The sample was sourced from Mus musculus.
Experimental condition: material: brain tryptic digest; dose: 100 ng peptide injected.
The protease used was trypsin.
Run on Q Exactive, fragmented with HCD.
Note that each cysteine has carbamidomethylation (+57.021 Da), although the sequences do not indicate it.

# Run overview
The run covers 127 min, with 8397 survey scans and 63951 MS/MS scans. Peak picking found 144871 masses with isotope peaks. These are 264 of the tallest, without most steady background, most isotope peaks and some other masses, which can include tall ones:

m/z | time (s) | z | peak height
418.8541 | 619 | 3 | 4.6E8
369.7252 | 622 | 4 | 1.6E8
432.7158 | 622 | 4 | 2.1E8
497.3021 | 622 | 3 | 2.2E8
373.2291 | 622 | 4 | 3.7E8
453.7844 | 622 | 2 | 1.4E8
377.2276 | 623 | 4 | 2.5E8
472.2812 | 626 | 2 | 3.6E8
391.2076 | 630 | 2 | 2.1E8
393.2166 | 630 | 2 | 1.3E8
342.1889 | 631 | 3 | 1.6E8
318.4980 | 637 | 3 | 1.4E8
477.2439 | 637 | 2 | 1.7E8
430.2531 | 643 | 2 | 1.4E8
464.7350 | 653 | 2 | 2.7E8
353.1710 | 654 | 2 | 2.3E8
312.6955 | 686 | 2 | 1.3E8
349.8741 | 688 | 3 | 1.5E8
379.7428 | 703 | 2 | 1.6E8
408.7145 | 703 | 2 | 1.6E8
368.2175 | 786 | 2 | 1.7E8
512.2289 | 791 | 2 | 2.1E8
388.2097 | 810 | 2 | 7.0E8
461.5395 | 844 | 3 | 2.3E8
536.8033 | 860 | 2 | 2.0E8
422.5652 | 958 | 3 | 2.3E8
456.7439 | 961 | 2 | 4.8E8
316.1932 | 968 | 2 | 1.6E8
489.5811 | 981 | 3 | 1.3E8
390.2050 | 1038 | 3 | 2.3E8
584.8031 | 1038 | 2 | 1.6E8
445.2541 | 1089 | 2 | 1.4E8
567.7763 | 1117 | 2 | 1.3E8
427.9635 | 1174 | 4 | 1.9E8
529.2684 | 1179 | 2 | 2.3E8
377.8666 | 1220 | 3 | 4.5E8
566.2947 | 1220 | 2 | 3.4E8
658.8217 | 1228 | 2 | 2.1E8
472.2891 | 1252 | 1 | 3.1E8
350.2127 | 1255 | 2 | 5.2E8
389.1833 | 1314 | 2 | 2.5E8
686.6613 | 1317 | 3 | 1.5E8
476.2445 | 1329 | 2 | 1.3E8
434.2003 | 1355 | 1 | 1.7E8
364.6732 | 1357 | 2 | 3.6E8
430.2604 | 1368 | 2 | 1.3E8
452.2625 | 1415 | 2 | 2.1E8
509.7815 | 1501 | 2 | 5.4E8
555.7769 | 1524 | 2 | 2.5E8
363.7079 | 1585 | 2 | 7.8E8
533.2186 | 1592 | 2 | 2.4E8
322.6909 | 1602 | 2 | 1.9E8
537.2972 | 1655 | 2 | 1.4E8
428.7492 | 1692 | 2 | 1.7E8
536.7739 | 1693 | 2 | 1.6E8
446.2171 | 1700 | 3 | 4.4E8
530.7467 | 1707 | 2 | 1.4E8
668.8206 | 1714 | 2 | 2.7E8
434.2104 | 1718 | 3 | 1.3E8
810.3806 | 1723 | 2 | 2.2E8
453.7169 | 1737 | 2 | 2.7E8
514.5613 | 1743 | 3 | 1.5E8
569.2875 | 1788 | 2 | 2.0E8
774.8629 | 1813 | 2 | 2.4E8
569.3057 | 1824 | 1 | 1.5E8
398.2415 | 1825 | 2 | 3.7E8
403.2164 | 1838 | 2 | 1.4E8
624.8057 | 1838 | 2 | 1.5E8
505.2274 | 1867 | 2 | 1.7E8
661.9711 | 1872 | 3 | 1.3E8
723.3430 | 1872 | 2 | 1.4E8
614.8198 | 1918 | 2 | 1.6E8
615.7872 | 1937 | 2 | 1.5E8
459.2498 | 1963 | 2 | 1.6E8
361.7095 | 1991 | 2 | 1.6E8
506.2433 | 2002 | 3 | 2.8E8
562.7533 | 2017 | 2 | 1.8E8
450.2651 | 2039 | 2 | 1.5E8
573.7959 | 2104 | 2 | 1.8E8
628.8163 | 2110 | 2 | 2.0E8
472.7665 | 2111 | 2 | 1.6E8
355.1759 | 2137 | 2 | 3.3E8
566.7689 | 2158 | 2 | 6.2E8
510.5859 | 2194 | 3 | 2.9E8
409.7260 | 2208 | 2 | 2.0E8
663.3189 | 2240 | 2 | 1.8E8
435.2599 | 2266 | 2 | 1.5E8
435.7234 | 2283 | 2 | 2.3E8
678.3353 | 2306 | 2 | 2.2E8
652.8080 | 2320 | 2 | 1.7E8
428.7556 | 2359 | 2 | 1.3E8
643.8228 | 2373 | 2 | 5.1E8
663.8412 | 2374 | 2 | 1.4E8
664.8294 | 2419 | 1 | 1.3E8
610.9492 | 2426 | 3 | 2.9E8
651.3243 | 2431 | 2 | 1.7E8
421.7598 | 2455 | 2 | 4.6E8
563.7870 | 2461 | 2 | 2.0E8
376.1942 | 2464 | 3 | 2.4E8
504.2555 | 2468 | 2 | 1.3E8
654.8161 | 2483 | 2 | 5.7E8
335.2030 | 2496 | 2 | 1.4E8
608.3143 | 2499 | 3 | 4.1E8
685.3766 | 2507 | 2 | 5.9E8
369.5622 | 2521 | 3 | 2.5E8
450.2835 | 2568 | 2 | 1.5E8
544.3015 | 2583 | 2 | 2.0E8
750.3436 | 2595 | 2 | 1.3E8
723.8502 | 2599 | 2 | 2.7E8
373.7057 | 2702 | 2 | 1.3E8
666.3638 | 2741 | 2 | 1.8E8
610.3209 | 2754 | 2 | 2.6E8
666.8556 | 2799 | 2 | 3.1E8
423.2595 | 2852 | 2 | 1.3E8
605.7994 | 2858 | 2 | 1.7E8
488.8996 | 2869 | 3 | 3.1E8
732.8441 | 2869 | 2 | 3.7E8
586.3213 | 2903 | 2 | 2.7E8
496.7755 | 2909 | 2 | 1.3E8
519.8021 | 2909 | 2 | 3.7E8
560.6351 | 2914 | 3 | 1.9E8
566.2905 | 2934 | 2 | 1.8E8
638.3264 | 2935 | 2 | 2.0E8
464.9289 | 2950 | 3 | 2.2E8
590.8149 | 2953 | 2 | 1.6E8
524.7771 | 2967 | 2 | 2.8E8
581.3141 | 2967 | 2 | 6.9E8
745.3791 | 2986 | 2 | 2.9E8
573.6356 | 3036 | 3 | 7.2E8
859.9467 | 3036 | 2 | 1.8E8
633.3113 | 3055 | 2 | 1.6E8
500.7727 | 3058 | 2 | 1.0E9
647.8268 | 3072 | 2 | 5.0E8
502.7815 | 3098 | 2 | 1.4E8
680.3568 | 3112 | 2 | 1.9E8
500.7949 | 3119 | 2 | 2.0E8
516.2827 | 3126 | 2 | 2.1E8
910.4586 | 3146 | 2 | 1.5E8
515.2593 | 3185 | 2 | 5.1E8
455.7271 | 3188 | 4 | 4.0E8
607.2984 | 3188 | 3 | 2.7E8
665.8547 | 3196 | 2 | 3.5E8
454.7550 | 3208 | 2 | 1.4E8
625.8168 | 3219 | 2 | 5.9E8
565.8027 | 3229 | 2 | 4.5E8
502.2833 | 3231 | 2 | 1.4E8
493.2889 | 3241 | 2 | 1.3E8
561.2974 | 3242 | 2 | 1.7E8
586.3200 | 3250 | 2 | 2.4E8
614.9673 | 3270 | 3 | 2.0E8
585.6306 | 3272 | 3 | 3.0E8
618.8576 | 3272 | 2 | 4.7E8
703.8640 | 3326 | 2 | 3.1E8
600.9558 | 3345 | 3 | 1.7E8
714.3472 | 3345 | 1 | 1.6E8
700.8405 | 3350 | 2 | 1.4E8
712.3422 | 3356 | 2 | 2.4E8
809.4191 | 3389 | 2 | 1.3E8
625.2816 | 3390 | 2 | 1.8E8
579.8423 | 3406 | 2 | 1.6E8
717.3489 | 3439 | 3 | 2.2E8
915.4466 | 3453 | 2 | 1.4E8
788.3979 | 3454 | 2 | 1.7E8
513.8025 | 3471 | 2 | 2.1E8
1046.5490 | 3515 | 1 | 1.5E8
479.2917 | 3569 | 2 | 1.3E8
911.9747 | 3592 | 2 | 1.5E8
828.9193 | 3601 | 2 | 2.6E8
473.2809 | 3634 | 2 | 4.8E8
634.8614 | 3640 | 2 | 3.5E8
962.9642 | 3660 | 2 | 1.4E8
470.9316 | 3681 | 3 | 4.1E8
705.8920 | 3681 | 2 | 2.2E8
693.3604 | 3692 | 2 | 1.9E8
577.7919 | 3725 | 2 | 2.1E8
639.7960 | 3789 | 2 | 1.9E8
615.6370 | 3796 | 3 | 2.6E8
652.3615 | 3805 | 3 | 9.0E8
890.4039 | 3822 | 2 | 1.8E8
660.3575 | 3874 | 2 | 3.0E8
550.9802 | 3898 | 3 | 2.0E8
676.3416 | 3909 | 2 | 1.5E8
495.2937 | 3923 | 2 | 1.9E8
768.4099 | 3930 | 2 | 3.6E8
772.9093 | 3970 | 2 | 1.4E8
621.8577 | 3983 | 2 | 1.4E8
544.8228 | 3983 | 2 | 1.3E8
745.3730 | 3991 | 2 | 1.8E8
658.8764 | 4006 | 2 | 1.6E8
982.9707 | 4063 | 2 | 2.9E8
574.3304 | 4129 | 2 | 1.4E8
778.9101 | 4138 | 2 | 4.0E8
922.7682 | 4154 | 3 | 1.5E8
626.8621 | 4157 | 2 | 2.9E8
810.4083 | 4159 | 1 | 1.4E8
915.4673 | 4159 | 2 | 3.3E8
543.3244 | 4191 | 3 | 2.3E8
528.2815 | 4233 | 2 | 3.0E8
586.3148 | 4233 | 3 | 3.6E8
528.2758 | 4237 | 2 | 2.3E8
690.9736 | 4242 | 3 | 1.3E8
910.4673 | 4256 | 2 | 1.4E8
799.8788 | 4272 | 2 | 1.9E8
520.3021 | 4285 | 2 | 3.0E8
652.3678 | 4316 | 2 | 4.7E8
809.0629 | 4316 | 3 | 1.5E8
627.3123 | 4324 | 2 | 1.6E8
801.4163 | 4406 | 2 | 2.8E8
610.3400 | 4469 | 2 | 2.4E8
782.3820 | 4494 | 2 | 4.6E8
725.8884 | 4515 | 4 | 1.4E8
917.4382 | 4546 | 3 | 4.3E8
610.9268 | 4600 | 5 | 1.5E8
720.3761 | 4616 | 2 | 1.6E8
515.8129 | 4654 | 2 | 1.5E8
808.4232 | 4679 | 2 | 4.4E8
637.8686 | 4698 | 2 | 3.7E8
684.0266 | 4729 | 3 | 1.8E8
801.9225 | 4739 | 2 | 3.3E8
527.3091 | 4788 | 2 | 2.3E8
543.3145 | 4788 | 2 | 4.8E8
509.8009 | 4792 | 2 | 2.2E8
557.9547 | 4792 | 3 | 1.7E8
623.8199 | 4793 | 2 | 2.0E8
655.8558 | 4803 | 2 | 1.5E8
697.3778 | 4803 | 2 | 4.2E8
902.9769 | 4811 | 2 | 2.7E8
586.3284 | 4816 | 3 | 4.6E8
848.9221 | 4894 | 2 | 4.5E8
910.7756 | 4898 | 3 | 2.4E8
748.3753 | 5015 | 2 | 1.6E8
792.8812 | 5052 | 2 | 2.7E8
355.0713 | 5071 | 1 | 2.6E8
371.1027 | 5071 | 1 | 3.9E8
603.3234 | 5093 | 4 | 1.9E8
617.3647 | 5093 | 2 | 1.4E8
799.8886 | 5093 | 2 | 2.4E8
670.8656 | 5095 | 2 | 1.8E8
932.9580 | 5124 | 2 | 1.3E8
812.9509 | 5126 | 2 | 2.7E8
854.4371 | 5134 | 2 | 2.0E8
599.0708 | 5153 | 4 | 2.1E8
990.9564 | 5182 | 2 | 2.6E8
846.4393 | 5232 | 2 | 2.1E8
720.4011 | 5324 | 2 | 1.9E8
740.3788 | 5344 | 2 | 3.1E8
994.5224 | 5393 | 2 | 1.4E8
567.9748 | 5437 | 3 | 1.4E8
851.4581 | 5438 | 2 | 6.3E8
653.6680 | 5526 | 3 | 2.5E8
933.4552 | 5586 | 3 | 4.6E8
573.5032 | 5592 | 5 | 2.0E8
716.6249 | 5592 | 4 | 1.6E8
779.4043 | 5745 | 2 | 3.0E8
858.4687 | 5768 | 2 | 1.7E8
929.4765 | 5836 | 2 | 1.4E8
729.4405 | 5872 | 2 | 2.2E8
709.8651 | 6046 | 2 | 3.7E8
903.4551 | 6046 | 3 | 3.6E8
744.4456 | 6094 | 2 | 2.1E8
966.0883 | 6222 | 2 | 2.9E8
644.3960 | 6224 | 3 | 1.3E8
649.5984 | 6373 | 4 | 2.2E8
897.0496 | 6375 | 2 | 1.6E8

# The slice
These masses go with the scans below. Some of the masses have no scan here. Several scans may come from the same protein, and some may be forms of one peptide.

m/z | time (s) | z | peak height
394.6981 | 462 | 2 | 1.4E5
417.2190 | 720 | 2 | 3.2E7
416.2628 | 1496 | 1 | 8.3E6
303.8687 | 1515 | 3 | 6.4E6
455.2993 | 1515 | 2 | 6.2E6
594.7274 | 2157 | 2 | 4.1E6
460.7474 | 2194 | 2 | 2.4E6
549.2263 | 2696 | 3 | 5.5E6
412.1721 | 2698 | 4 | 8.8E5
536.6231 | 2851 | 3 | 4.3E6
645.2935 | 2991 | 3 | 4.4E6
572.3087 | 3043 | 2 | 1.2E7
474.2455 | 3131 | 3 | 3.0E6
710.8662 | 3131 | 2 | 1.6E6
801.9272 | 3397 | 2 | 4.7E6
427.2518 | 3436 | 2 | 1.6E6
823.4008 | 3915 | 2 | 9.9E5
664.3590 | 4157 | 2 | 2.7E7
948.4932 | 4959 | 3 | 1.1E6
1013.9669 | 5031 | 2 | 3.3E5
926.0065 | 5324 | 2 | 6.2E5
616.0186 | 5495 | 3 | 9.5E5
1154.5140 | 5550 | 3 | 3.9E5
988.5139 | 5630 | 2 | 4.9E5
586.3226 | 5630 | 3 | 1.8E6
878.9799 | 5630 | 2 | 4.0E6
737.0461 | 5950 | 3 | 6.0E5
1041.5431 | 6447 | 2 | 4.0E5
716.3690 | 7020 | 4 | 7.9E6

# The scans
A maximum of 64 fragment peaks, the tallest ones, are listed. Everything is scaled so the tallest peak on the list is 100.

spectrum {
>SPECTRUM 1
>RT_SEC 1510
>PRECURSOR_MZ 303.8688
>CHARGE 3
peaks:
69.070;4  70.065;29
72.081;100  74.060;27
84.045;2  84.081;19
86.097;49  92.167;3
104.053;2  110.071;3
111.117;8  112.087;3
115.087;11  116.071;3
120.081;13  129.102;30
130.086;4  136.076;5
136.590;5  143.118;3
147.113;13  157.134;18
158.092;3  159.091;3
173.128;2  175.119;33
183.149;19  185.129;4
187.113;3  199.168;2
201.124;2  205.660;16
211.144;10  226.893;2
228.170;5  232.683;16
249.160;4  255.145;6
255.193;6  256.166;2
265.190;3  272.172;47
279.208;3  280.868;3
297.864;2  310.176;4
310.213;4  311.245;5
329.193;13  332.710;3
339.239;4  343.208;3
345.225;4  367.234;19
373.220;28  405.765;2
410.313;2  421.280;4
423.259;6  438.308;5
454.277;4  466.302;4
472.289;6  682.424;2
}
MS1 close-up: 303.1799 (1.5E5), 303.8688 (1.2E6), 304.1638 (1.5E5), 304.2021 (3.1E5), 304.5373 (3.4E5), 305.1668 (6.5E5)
Labelled peaks:
y1+: 175.119
y2+: 272.172
y2++: 136.590
y3+: 373.220
y3++: 187.113
y4+: 472.289
y6+: 682.424
y7++: 405.765
b2+: 228.170
b4+: 438.308
y1-NH3+: 158.092
y2-NH3+: 255.145
y4-H2O+: 454.277
y6-H2O++: 332.710
b2-NH3+: 211.144
b4-NH3+: 421.280
a4+: 410.313
parent-H2O+++: 297.864
internal VT-CO: 173.128
internal VT: 201.124
internal PIV: 310.213
internal KPI: 339.239
imm. P: 70.065
imm. V: 72.081
imm. T: 74.060
imm. K-NH3: 84.081
imm. L/I: 86.097
imm. R-NH3: 112.087
Proposed sequence: VKPIVTPR
How sure: 99%

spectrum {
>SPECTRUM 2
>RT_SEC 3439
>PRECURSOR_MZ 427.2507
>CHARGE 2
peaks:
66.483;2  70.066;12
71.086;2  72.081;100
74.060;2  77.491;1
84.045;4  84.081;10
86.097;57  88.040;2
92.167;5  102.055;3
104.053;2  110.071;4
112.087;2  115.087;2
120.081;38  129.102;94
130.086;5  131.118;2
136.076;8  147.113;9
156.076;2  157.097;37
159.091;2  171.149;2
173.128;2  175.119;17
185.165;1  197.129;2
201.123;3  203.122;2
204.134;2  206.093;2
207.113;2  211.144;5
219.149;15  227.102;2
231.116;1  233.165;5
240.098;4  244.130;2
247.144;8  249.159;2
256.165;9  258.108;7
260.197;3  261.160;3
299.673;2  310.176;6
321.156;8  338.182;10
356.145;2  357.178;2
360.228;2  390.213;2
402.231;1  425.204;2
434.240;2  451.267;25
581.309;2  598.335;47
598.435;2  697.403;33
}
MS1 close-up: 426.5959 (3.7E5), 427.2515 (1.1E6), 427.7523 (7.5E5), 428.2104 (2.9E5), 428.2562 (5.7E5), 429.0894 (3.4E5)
Labelled peaks:
y1+: 175.119
y2+: 338.182
y3+: 451.267
y4+: 598.335
y4++: 299.673
y5+: 697.403
b2+: 157.097
b3+: 256.165
y2-NH3+: 321.156
y3-NH3+: 434.240
y4-NH3+: 581.309
a2+: 129.102
internal VF-CO: 219.149
internal FL-CO: 233.165
internal VF: 247.144
internal FL: 261.160
internal VFL: 360.228
imm. V: 72.081
imm. L/I: 86.097
imm. R-NH3: 112.087
imm. F: 120.081
imm. Y: 136.076
Proposed sequence: GVVFLYR
How sure: 98%

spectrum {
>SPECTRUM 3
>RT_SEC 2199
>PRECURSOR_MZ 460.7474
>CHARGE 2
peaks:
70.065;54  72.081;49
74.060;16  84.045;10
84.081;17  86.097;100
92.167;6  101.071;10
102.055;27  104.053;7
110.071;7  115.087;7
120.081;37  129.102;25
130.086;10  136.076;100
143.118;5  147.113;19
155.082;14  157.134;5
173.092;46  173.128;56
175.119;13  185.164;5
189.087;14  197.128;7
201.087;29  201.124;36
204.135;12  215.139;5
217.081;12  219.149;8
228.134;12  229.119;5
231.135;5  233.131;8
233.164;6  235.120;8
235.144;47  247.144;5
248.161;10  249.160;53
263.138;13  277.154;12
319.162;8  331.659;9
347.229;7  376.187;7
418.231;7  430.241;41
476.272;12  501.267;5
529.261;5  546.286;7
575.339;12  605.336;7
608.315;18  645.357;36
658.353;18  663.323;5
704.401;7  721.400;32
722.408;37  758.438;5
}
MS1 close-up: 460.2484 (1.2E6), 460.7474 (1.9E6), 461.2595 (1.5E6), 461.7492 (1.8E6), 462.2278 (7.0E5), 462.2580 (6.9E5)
Labelled peaks:
y1+: 147.113
y5+: 605.336
y6+: 704.401
b2+: 217.081
y1-H2O+: 129.102
y1-NH3+: 130.086
a2+: 189.087
imm. V: 72.081
imm. E-H2O: 84.045
imm. K-NH3: 84.081
imm. E: 102.055
imm. M: 104.053
Proposed sequence: SEVVEMVK
How sure: 35%

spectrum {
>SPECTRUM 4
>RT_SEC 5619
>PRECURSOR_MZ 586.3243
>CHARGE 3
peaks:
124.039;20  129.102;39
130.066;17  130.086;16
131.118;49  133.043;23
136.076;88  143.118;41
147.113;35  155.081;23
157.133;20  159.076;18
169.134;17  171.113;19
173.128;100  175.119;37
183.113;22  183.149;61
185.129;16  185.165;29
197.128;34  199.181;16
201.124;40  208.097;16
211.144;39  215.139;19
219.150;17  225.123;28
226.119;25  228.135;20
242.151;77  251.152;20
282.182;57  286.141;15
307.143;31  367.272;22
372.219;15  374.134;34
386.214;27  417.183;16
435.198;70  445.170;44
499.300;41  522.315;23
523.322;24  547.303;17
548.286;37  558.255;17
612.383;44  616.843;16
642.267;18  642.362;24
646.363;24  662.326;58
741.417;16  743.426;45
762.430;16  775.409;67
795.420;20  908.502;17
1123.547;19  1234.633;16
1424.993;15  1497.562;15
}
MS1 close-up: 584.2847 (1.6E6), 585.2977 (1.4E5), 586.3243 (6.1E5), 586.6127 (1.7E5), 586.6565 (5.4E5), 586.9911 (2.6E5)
Labelled peaks:
y1+: 147.113
y2+: 307.143
y4+: 435.198
y5+: 548.286
y6+: 662.326
y7+: 775.409
y11+: 1234.633
b2+: 242.151
b5+: 523.322
y1-H2O+: 129.102
y1-NH3+: 130.086
b2-NH3+: 225.123
internal PIA: 282.182
imm. C(cam): 133.043
Proposed sequence: LQPIALSCVLNIGACK
How sure: 99%

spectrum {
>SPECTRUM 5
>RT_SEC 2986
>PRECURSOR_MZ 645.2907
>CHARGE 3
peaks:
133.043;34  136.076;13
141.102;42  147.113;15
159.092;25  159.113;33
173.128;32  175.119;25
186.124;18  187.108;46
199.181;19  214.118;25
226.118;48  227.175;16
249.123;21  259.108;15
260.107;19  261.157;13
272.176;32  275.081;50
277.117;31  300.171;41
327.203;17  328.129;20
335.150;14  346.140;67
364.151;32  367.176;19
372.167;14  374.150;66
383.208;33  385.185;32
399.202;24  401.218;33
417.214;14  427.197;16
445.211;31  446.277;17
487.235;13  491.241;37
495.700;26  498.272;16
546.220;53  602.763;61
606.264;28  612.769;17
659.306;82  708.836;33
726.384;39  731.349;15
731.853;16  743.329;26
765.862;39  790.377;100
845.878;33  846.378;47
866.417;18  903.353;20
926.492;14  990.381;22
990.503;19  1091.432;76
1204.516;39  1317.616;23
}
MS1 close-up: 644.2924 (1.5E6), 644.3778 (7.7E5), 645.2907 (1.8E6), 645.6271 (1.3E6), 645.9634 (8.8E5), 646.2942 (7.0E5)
Labelled peaks:
y1+: 175.119
y2+: 335.150
y4+: 491.241
y5+: 606.264
y6+: 743.329
y6++: 372.167
y7+: 903.353
y8+: 990.381
y8++: 495.700
y9+: 1091.432
y9++: 546.220
y10+: 1204.516
y10++: 602.763
y11+: 1317.616
y11++: 659.306
y12++: 708.836
y13++: 765.862
y14++: 845.878
b3-H2O+: 226.118
b9-H2O+: 926.492
internal NVL: 327.203
internal VCN: 374.150
internal CNVL: 487.235
imm. C(cam): 133.043
y14++ 13C: 846.378
Proposed sequence: GSVCNVLLTSCHDGVCR
How sure: 99%

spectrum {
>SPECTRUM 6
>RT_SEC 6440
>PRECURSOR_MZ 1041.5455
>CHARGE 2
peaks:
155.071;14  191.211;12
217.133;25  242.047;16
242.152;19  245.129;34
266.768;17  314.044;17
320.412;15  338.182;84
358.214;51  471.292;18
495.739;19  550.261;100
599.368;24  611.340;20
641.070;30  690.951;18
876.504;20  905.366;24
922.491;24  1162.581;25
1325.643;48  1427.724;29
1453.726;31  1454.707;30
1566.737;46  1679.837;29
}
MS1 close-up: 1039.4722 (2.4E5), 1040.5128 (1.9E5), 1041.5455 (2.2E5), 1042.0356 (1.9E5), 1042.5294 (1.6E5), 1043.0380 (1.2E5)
Labelled peaks:
y2+: 338.182
y4+: 550.261
y9+: 1162.581
y10+: 1325.643
y13+: 1679.837
internal PFL: 358.214
Proposed sequence: ASPFLLQYIQEEIPN(deam)YR
How sure: 75%

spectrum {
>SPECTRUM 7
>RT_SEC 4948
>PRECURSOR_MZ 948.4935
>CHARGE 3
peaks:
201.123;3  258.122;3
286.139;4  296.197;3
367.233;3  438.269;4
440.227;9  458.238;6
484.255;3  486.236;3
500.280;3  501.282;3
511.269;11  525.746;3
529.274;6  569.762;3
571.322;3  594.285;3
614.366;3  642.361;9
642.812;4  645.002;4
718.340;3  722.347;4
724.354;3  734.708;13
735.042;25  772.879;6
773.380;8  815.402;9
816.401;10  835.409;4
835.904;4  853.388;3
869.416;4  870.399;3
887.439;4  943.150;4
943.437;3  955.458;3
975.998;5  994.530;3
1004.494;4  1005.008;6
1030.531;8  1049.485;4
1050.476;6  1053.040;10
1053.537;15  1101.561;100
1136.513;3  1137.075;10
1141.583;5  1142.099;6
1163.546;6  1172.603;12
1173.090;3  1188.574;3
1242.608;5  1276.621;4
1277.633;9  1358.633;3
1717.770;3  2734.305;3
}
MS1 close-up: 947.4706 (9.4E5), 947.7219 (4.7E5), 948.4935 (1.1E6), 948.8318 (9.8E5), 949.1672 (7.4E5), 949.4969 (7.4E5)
Labelled peaks:
y8+: 718.340
y9+: 815.402
y11+: 1030.531
y13+: 1242.608
y21++: 975.998
y22++: 1004.494
y23++: 1053.040
y24++: 1101.561
y25++: 1137.075
y26++: 1172.603
b2+: 201.123
b4+: 500.280
b5+: 571.322
b6+: 642.361
b3-H2O+: 296.197
a6+: 614.366
internal WA: 258.122
internal SLWA: 458.238
y23++ 13C: 1053.537
Proposed sequence: LSLWAAPPGPPLSGGLSPDSKPGGAPSSSR
How sure: 90%

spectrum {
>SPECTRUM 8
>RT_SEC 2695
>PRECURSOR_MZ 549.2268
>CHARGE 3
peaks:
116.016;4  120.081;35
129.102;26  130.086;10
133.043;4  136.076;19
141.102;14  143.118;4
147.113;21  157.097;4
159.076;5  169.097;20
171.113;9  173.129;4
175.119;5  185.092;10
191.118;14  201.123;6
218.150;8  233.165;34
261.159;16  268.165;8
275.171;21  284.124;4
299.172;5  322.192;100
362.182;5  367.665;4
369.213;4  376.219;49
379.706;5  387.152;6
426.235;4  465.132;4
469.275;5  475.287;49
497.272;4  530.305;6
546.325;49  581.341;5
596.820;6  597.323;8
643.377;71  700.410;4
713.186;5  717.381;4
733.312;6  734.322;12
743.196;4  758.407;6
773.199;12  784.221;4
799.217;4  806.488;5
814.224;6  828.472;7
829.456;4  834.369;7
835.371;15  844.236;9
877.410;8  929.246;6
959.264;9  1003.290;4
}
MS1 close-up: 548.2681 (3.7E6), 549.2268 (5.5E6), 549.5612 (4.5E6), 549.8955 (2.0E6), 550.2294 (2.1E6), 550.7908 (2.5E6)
Labelled peaks:
y1+: 147.113
y2+: 218.150
y3+: 275.171
y4+: 376.219
y5+: 475.287
y6+: 546.325
y7+: 643.377
y7++: 322.192
y8+: 758.407
y8++: 379.706
b9+: 1003.290
y1-H2O+: 129.102
y1-NH3+: 130.086
y2-NH3+: 201.123
b7-H2O+: 799.217
internal PA-CO: 141.102
internal AV-CO: 143.118
internal TG: 159.076
internal PA: 169.097
internal AV: 171.113
internal PAV: 268.165
internal ADP: 284.124
internal PAVT: 369.213
internal PAVTG: 426.235
internal PAVTGA: 497.272
Proposed sequence: MSESLDTADPAVTGAK + an iron(III) ion in place of three protons (+52.911 Da) (site open)
How sure: 90%

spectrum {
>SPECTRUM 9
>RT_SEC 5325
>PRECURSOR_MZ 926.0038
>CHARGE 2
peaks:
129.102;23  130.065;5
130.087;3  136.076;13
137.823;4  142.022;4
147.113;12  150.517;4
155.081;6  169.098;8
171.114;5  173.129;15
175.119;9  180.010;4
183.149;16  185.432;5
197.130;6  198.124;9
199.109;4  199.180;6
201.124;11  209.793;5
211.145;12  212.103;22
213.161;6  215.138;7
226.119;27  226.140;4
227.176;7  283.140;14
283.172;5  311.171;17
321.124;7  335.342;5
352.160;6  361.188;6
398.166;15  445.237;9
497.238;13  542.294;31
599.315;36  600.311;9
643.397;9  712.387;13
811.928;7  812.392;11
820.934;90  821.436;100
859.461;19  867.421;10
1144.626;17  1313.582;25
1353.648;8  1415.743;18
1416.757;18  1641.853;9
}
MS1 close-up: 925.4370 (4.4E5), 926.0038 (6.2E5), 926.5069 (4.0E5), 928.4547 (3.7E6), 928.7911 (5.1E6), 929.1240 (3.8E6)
Labelled peaks:
y1+: 147.113
y5+: 445.237
y6+: 542.294
y7+: 599.315
y8+: 712.387
y9+: 859.461
y12+: 1144.626
y15+: 1415.743
y17++: 820.934
b2+: 211.145
y1-H2O+: 129.102
y1-NH3+: 130.087
y17-H2O++: 811.928
a2+: 183.149
internal PQG: 283.140
internal PQGD: 398.166
y17++ 13C: 821.436
y15+ 13C: 1416.757
Proposed sequence: PLPQGDVTALFLGPPGSGK
How sure: 99%

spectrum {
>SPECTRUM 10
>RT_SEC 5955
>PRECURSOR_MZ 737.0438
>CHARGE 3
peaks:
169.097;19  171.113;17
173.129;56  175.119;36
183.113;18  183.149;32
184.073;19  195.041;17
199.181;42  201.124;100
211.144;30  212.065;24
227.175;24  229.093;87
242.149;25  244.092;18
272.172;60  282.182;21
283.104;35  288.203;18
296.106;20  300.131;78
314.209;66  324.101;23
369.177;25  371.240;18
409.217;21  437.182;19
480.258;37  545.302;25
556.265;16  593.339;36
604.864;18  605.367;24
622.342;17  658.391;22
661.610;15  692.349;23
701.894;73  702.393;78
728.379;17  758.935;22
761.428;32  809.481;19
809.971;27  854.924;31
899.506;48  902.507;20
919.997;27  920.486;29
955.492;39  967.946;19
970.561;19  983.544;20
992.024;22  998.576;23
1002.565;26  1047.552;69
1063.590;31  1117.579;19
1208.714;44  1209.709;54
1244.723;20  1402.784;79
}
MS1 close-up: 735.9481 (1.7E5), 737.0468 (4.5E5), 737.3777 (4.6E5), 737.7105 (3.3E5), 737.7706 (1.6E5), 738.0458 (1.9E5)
Labelled peaks:
y1+: 175.119
y2+: 272.172
y3+: 371.240
y5+: 622.342
y12+: 1402.784
y12++: 701.894
y16++: 955.492
b2+: 229.093
b3+: 300.131
b2-NH3+: 212.065
b3-NH3+: 283.104
y12++ 13C: 702.393
Proposed sequence: NNAACYLPEISQLLNHVPR
How sure: 99%

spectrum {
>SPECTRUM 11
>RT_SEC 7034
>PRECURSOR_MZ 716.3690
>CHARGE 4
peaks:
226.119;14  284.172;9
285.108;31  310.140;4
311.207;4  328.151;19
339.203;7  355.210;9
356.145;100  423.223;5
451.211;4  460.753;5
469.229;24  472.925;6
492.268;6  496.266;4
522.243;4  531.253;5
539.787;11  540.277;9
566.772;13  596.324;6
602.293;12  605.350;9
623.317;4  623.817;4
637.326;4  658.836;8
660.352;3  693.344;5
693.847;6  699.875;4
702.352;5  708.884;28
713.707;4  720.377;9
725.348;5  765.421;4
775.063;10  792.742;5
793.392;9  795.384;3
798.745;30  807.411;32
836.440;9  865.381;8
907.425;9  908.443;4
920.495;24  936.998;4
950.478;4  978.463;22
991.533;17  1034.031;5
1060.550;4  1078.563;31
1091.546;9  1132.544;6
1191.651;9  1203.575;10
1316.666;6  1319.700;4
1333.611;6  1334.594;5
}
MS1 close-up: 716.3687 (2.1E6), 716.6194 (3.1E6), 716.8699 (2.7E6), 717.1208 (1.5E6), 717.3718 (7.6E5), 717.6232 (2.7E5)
Labelled peaks:
y5+: 660.352
y21++: 1203.575
b9++: 531.253
b10+: 1132.544
b10++: 566.772
b11++: 623.317
b15++: 836.440
b9-H2O++: 522.243
b13-H2O++: 720.377
b17-H2O++: 950.478
b11++ 13C: 623.817
Proposed sequence: NLAREEANYALVIDVDMVPSEGLWR via the M+2 peak
How sure: 35%

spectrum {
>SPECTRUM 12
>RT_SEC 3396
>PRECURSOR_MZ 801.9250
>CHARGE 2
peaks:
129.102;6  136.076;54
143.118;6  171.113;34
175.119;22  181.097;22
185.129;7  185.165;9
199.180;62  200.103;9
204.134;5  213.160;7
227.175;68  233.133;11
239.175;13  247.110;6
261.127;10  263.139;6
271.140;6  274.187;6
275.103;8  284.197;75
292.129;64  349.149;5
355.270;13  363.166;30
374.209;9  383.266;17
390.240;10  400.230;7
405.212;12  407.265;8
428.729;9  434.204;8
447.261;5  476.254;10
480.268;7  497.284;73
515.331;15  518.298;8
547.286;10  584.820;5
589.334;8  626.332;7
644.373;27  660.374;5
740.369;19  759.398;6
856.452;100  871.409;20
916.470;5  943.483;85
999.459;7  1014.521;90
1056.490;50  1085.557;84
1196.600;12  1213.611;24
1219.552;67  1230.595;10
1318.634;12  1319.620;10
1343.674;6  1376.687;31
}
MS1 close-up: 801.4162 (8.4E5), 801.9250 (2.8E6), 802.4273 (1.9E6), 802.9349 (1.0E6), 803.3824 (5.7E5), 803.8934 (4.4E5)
Labelled peaks:
y1+: 175.119
y2+: 274.187
y5+: 515.331
y6+: 644.373
y7+: 759.398
y8+: 856.452
y8++: 428.729
y9+: 943.483
y10+: 1014.521
y11+: 1085.557
y12+: 1213.611
y13+: 1376.687
b2+: 227.175
b3+: 390.240
b4+: 518.298
b5+: 589.334
b6+: 660.374
y12-NH3+: 1196.600
a2+: 199.180
internal AL: 185.129
internal LV-CO: 185.165
internal QA: 200.103
internal LV: 213.160
internal QAA: 271.140
internal YQ: 292.129
internal YQA: 363.166
internal IYQ: 405.212
internal YQAA: 434.204
imm. Y: 136.076
Proposed sequence: IIYQAASPDEGALVR
How sure: 99%
Another precursor seems to contribute: VALVYGQMNEPPGAR, 2+, precursor 801.41. Ions: b2+ 171.113, b3+ 284.197, b4+ 383.266, y4+ 400.230, y5+ 497.284, y7+ 740.369, y8+ 871.409, y10+ 1056.490, y11+ 1219.552

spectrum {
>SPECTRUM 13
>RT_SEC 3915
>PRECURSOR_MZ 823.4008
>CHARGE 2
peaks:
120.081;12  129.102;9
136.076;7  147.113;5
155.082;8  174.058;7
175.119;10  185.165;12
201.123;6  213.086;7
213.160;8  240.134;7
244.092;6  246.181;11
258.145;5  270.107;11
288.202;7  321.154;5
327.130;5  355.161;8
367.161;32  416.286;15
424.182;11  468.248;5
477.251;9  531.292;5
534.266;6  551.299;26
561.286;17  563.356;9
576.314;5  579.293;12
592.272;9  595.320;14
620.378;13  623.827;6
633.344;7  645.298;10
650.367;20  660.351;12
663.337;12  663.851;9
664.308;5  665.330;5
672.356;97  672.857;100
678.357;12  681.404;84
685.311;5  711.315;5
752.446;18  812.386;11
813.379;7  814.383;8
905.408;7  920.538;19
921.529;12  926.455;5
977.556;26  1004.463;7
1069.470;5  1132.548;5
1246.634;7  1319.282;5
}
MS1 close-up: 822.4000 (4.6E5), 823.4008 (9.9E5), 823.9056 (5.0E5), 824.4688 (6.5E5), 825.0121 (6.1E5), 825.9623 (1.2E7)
Labelled peaks:
y1+: 175.119
y2+: 288.202
y7+: 681.404
y8+: 752.446
y10+: 920.538
y11+: 977.556
y13++: 595.320
y14+: 1246.634
y14++: 623.827
y15++: 672.356
b1+: 174.058
y15-NH3++: 663.851
internal PAA: 240.134
internal GPD: 270.107
internal GPDG: 327.130
internal PGPD: 367.161
internal PGPDG: 424.182
y15++ 13C: 672.857
Proposed sequence: (ac)-MEPGPDGPAAPGPAAIR
How sure: 99%

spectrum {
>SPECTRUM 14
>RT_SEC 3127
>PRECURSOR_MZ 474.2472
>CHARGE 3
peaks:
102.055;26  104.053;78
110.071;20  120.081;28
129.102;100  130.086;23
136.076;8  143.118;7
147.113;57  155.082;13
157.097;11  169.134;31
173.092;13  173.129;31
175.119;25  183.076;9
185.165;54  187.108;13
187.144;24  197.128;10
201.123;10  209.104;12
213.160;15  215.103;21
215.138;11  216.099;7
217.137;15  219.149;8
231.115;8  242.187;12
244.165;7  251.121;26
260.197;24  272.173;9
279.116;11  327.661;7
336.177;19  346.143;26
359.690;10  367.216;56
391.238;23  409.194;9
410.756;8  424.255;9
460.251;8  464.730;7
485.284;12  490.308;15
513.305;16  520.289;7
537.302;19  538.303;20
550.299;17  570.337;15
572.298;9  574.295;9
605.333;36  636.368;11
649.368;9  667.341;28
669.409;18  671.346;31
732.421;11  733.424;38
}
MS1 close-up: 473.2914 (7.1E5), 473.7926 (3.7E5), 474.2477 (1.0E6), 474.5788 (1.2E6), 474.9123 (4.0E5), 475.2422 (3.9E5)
Labelled peaks:
y1+: 147.113
y2+: 260.197
y3+: 391.238
y4+: 490.308
y5+: 605.333
y1-H2O+: 129.102
y1-NH3+: 130.086
y2-H2O+: 242.187
y6-H2O++: 359.690
b2-H2O+: 183.076
b4-H2O+: 424.255
b5-H2O+: 538.303
b6-H2O+: 667.341
a1+: 102.055
a2+: 173.092
internal MDV: 346.143
imm. M: 104.053
Proposed sequence: EALKNEMDVMIK
How sure: 90%

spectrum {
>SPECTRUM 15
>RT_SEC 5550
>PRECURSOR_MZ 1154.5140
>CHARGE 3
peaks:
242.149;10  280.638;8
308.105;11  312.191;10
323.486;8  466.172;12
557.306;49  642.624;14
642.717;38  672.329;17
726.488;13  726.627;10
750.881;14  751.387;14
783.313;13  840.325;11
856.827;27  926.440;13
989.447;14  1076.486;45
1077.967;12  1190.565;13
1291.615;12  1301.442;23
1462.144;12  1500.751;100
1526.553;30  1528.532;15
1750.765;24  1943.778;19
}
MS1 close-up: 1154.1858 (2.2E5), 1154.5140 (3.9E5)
Labelled peaks:
y5+: 557.306
y6+: 672.329
y9+: 989.447
y10+: 1076.486
y14+: 1500.751
y14++: 750.881
b2+: 308.105
b4+: 466.172
b7+: 783.313
b8+: 840.325
b12+: 1301.442
b14+: 1526.553
internal PIT: 312.191
y14++ 13C: 751.387
Proposed sequence: FCASGPYGGEDCPQWM(ox)VPITISTSEDPNQAK via the M+3 peak
How sure: 80%
Alternative assignments: FCASGPYGGEDCPQW(ox)MVPITISTSEDPNQAK via the M+3 peak (5%)

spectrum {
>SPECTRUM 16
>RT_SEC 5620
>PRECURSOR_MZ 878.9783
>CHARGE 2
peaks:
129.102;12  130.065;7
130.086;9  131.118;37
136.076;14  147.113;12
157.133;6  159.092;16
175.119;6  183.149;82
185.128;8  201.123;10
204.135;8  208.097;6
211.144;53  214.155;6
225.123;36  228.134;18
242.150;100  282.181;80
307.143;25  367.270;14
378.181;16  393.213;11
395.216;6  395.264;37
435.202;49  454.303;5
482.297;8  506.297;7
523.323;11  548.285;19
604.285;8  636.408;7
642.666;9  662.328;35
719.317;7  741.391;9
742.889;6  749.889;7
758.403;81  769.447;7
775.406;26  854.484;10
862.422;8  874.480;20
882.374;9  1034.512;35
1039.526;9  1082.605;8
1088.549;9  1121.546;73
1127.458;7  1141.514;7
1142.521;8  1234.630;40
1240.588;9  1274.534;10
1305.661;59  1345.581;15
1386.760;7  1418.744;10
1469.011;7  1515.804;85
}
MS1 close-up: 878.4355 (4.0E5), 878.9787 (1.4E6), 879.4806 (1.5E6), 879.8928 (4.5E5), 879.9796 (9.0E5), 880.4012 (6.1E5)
Same neutral mass as scan 4, at another charge and at about the same time. Shared peaks include that scan's b5+, y1+, y2+, y4+, y5+, y6+, y7+ and y11+.
Labelled peaks:
y1+: 147.113
y2+: 307.143
y3+: 378.181
y4+: 435.202
y5+: 548.285
y6+: 662.328
y7+: 775.406
y8+: 874.480
y9+: 1034.512
y10+: 1121.546
y11+: 1234.630
y12+: 1305.661
y13+: 1418.744
y14+: 1515.804
y14++: 758.403
b2+: 242.150
b5+: 523.323
b6+: 636.408
y1-H2O+: 129.102
y1-NH3+: 130.086
y14-NH3++: 749.889
b2-NH3+: 225.123
b5-NH3+: 506.297
a2+: 214.155
internal IA-CO: 157.133
internal PI-CO: 183.149
internal IA: 185.128
internal LS: 201.123
internal PI: 211.144
internal LN: 228.134
internal PIA: 282.181
internal PIAL: 395.264
internal PIALS: 482.297
Proposed sequence: LQPIALSCVLNIGACK
How sure: 99%

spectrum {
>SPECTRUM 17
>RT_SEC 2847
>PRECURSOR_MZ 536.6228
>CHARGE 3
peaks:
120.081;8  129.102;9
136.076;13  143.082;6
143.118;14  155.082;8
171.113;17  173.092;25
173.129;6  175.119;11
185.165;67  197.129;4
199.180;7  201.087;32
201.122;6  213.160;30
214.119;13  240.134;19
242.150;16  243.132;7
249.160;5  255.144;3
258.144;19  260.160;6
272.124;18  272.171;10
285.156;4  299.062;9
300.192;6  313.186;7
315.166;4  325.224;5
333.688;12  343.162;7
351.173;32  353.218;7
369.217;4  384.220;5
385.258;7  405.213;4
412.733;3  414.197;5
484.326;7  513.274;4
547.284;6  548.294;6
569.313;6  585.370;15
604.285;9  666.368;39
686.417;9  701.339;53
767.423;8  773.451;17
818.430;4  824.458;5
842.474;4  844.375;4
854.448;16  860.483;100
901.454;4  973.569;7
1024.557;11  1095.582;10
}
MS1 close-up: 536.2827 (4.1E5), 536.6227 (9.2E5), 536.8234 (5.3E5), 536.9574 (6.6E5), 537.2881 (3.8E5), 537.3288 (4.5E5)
Labelled peaks:
y1+: 175.119
y5+: 569.313
y5++: 285.156
y6+: 666.368
y6++: 333.688
y7+: 767.423
y8+: 854.448
y10+: 1024.557
y11+: 1095.582
y11++: 548.294
b2+: 201.087
b3+: 272.124
b4+: 343.162
b5+: 414.197
b6+: 513.274
a2+: 173.092
a4+: 315.166
internal AAA: 214.119
internal GLS-H2O: 240.134
internal AAV: 242.150
internal GLS: 258.144
internal AAAV: 313.186
Proposed sequence: AEAAAVAGLSTPGSLHR
How sure: 99%

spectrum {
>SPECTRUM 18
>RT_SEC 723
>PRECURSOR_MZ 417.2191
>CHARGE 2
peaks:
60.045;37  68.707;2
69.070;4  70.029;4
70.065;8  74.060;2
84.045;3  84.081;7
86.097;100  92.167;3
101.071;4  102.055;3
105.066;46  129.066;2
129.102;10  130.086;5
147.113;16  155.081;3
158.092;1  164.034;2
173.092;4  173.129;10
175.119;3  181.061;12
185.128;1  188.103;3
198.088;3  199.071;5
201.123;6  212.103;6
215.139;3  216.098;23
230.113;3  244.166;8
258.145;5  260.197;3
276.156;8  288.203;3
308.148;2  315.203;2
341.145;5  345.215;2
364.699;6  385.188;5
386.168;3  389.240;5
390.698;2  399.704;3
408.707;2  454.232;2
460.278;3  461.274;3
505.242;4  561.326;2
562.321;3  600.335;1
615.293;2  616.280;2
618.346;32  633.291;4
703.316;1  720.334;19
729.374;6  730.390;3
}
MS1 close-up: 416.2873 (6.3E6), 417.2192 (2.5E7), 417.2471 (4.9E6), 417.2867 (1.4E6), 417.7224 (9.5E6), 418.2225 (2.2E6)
Labelled peaks:
y1+: 147.113
y2+: 276.156
y3+: 389.240
y4+: 460.278
y5+: 561.326
y6+: 618.346
b2+: 216.098
y1-H2O+: 129.102
y1-NH3+: 130.086
y2-H2O+: 258.145
y6-H2O+: 600.335
y7-NH3+: 729.374
y7-H2O++: 364.699
b2-H2O+: 198.088
b2-NH3+: 199.071
a1+: 60.045
a2+: 188.103
parent-NH3++: 408.707
internal TA-H2O: 155.081
internal TA: 173.092
internal AL: 185.128
internal GTA-H2O: 212.103
internal GTA: 230.113
imm. T: 74.060
imm. E-H2O: 84.045
imm. K-NH3: 84.081
imm. L/I: 86.097
imm. Q: 101.071
imm. E: 102.055
Proposed sequence: SQGTALEK
How sure: 90%

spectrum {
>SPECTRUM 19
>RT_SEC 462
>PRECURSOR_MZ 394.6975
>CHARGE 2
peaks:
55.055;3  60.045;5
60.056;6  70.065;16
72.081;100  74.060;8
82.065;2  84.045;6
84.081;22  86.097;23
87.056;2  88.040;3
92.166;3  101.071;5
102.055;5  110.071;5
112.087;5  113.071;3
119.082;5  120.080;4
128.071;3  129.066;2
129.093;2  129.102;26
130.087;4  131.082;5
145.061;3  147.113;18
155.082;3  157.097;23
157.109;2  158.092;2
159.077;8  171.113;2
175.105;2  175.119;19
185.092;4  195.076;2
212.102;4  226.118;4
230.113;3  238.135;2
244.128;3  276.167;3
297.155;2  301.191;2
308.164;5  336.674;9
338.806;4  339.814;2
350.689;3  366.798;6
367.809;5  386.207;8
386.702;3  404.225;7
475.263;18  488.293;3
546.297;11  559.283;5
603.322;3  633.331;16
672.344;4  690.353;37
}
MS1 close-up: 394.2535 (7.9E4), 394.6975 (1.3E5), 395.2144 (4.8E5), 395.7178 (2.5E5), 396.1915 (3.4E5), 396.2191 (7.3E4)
Labelled peaks:
y1+: 175.119
y5+: 559.283
b2+: 230.113
y1-H2O+: 157.109
y1-NH3+: 158.092
b2-H2O+: 212.102
a1+: 74.060
imm. P: 70.065
imm. E-H2O: 84.045
imm. Q: 101.071
imm. E: 102.055
imm. R-NH3: 112.087
Proposed sequence: TQTEGPR
How sure: 80%
Another precursor seems to contribute: VGSAAQTR, 2+, precursor 395.22. Ions: b2+ 157.097, b3+ 244.128, y2+ 276.167, y3+ 404.225, y4+ 475.263, y5+ 546.297, y6+ 633.331, y7+ 690.353

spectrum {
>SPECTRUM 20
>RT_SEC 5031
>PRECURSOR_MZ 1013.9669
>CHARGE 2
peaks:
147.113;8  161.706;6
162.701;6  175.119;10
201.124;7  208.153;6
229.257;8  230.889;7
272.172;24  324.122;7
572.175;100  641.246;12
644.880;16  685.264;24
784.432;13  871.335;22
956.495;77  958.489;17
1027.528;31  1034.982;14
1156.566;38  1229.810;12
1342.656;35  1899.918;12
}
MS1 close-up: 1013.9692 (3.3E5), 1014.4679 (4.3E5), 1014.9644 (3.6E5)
Labelled peaks:
y1+: 175.119
y2+: 272.172
y8+: 956.495
y9+: 1027.528
y10+: 1156.566
y11+: 1342.656
b5+: 572.175
b6+: 685.264
b7+: 871.335
internal IS: 201.124
Proposed sequence: CQEN(-nh3)GLWEAPQISCVPR
How sure: 25%
Alternative assignments: CQ(-nh3)ENGLWEAPQISCVPR (15%)

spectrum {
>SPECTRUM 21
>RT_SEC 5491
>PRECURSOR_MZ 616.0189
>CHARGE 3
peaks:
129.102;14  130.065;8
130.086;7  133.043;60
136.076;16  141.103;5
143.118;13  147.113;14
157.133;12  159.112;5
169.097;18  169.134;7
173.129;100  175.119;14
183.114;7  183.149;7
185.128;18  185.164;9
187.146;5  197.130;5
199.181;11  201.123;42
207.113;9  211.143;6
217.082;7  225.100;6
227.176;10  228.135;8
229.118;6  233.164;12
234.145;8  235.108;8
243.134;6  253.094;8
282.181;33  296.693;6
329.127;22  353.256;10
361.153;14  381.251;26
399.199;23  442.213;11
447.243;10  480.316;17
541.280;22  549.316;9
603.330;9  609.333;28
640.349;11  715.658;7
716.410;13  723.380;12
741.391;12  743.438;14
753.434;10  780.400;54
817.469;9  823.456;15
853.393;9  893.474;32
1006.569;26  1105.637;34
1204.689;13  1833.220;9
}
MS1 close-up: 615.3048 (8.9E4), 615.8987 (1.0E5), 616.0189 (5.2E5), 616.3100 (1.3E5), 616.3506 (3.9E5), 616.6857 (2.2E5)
Labelled peaks:
y1+: 147.113
y3+: 399.199
y5+: 609.333
y6+: 723.380
y7+: 780.400
y8+: 893.474
y8++: 447.243
y9+: 1006.569
y10+: 1105.637
y11+: 1204.689
y14++: 743.438
y15++: 823.456
b2+: 201.123
b3+: 361.153
b7+: 741.391
y1-H2O+: 129.102
y1-NH3+: 130.086
b2-H2O+: 183.114
a2+: 173.129
internal PA-CO: 141.103
internal AL-CO: 157.133
internal PA: 169.097
internal PI-CO: 183.149
internal AL: 185.128
internal IL-CO: 199.181
internal PI: 211.143
internal IL: 227.176
internal HD: 253.094
internal PAL: 282.181
internal CPA: 329.127
internal PALV: 381.251
internal LCPA: 442.213
internal PALVV: 480.316
imm. C(cam): 133.043
Proposed sequence: SLCPALVVILGNPIHDK
How sure: 99%

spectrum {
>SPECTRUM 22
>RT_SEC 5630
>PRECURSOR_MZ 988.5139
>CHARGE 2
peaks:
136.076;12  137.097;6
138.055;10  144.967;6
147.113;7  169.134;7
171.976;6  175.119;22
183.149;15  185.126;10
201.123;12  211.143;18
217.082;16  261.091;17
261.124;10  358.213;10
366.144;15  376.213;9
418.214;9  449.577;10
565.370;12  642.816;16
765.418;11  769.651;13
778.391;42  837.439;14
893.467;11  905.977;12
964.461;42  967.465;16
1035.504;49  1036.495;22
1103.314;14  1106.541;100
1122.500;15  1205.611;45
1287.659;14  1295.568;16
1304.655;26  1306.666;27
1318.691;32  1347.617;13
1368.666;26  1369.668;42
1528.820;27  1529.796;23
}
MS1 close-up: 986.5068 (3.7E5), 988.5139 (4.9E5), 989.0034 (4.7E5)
Labelled peaks:
y1+: 175.119
y7+: 778.391
y8+: 964.461
y9+: 1035.504
y10+: 1106.541
y11+: 1205.611
y12+: 1318.691
y14+: 1528.820
b2+: 217.082
internal PL-CO: 183.149
internal PL: 211.143
internal PLLVAA: 565.370
Proposed sequence: TN(deam)GSSPLLVAAWGACTLTR
How sure: 80%
Alternative assignments: TNGSSPLLVAAWGACTLTR via the M+1 peak (10%)

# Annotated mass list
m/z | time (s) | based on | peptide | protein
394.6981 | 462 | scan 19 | TQTEGPR (uncertain) | Prrt2, if the peptide is right
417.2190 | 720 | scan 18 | SQGTALEK | Mdh1
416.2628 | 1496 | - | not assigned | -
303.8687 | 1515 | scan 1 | VKPIVTPR | Gda
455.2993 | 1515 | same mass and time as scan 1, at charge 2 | VKPIVTPR | Gda
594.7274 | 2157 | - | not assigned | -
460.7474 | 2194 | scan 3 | SEVVEMVK (only a guess) | Atp8a1, if the peptide is right
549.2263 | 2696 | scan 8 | MSESLDTADPAVTGAK plus an iron(III) ion in place of three protons (+52.911 Da), site not determined | Rab3a
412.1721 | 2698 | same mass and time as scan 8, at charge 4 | MSESLDTADPAVTGAK with an iron(III) ion in place of three protons (+52.911 Da); the site is not settled | Rab3a
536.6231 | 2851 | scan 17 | AEAAAVAGLSTPGSLHR | Agap2
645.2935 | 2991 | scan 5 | GSVCNVLLTSCHDGVCR | Dmxl2
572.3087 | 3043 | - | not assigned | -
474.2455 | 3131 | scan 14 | EALKNEMDVMIK | Impa1
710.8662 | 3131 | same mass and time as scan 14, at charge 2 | EALKNEMDVMIK | Impa1
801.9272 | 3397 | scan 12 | IIYQAASPDEGALVR | Atp8a1
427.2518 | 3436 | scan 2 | GVVFLYR | Bcan
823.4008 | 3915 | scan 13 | (ac)-MEPGPDGPAAPGPAAIR | Srm
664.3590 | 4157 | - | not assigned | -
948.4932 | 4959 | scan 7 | LSLWAAPPGPPLSGGLSPDSKPGGAPSSSR | Agap2
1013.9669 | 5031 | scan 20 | CQEN(-nh3)GLWEAPQISCVPR (only a guess) | Bcan, if the peptide is right
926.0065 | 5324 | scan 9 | PLPQGDVTALFLGPPGSGK | Irgq
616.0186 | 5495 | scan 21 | SLCPALVVILGNPIHDK | Arfgef3
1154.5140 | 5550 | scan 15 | FCASGPYGGEDCPQWM(ox)VPITISTSEDPNQAK via the M+3 peak (site uncertain) | Npepps
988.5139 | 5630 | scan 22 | TN(deam)GSSPLLVAAWGACTLTR (uncertain) | Naxd
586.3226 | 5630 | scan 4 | LQPIALSCVLNIGACK | Ppid
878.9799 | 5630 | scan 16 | LQPIALSCVLNIGACK | Ppid
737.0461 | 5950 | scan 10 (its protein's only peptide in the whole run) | NNAACYLPEISQLLNHVPR | Adck1 (rests on one peptide)
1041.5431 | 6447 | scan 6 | ASPFLLQYIQEEIPN(deam)YR (uncertain) | Prpsap1, if the peptide is right
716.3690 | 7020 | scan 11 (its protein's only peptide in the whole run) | NLAREEANYALVIDVDMVPSEGLWR via the M+2 peak (only a guess) | B4gat1, if the peptide is right (rests on one peptide)

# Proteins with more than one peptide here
- Scans 7 and 17: 2 peptides of Arf-GAP with GTPase, ANK repeat and PH domain-containing protein 2 (Agap2, Q3UHD9). These scans cover residues 112-141 and 619-635 of its 1186 residues.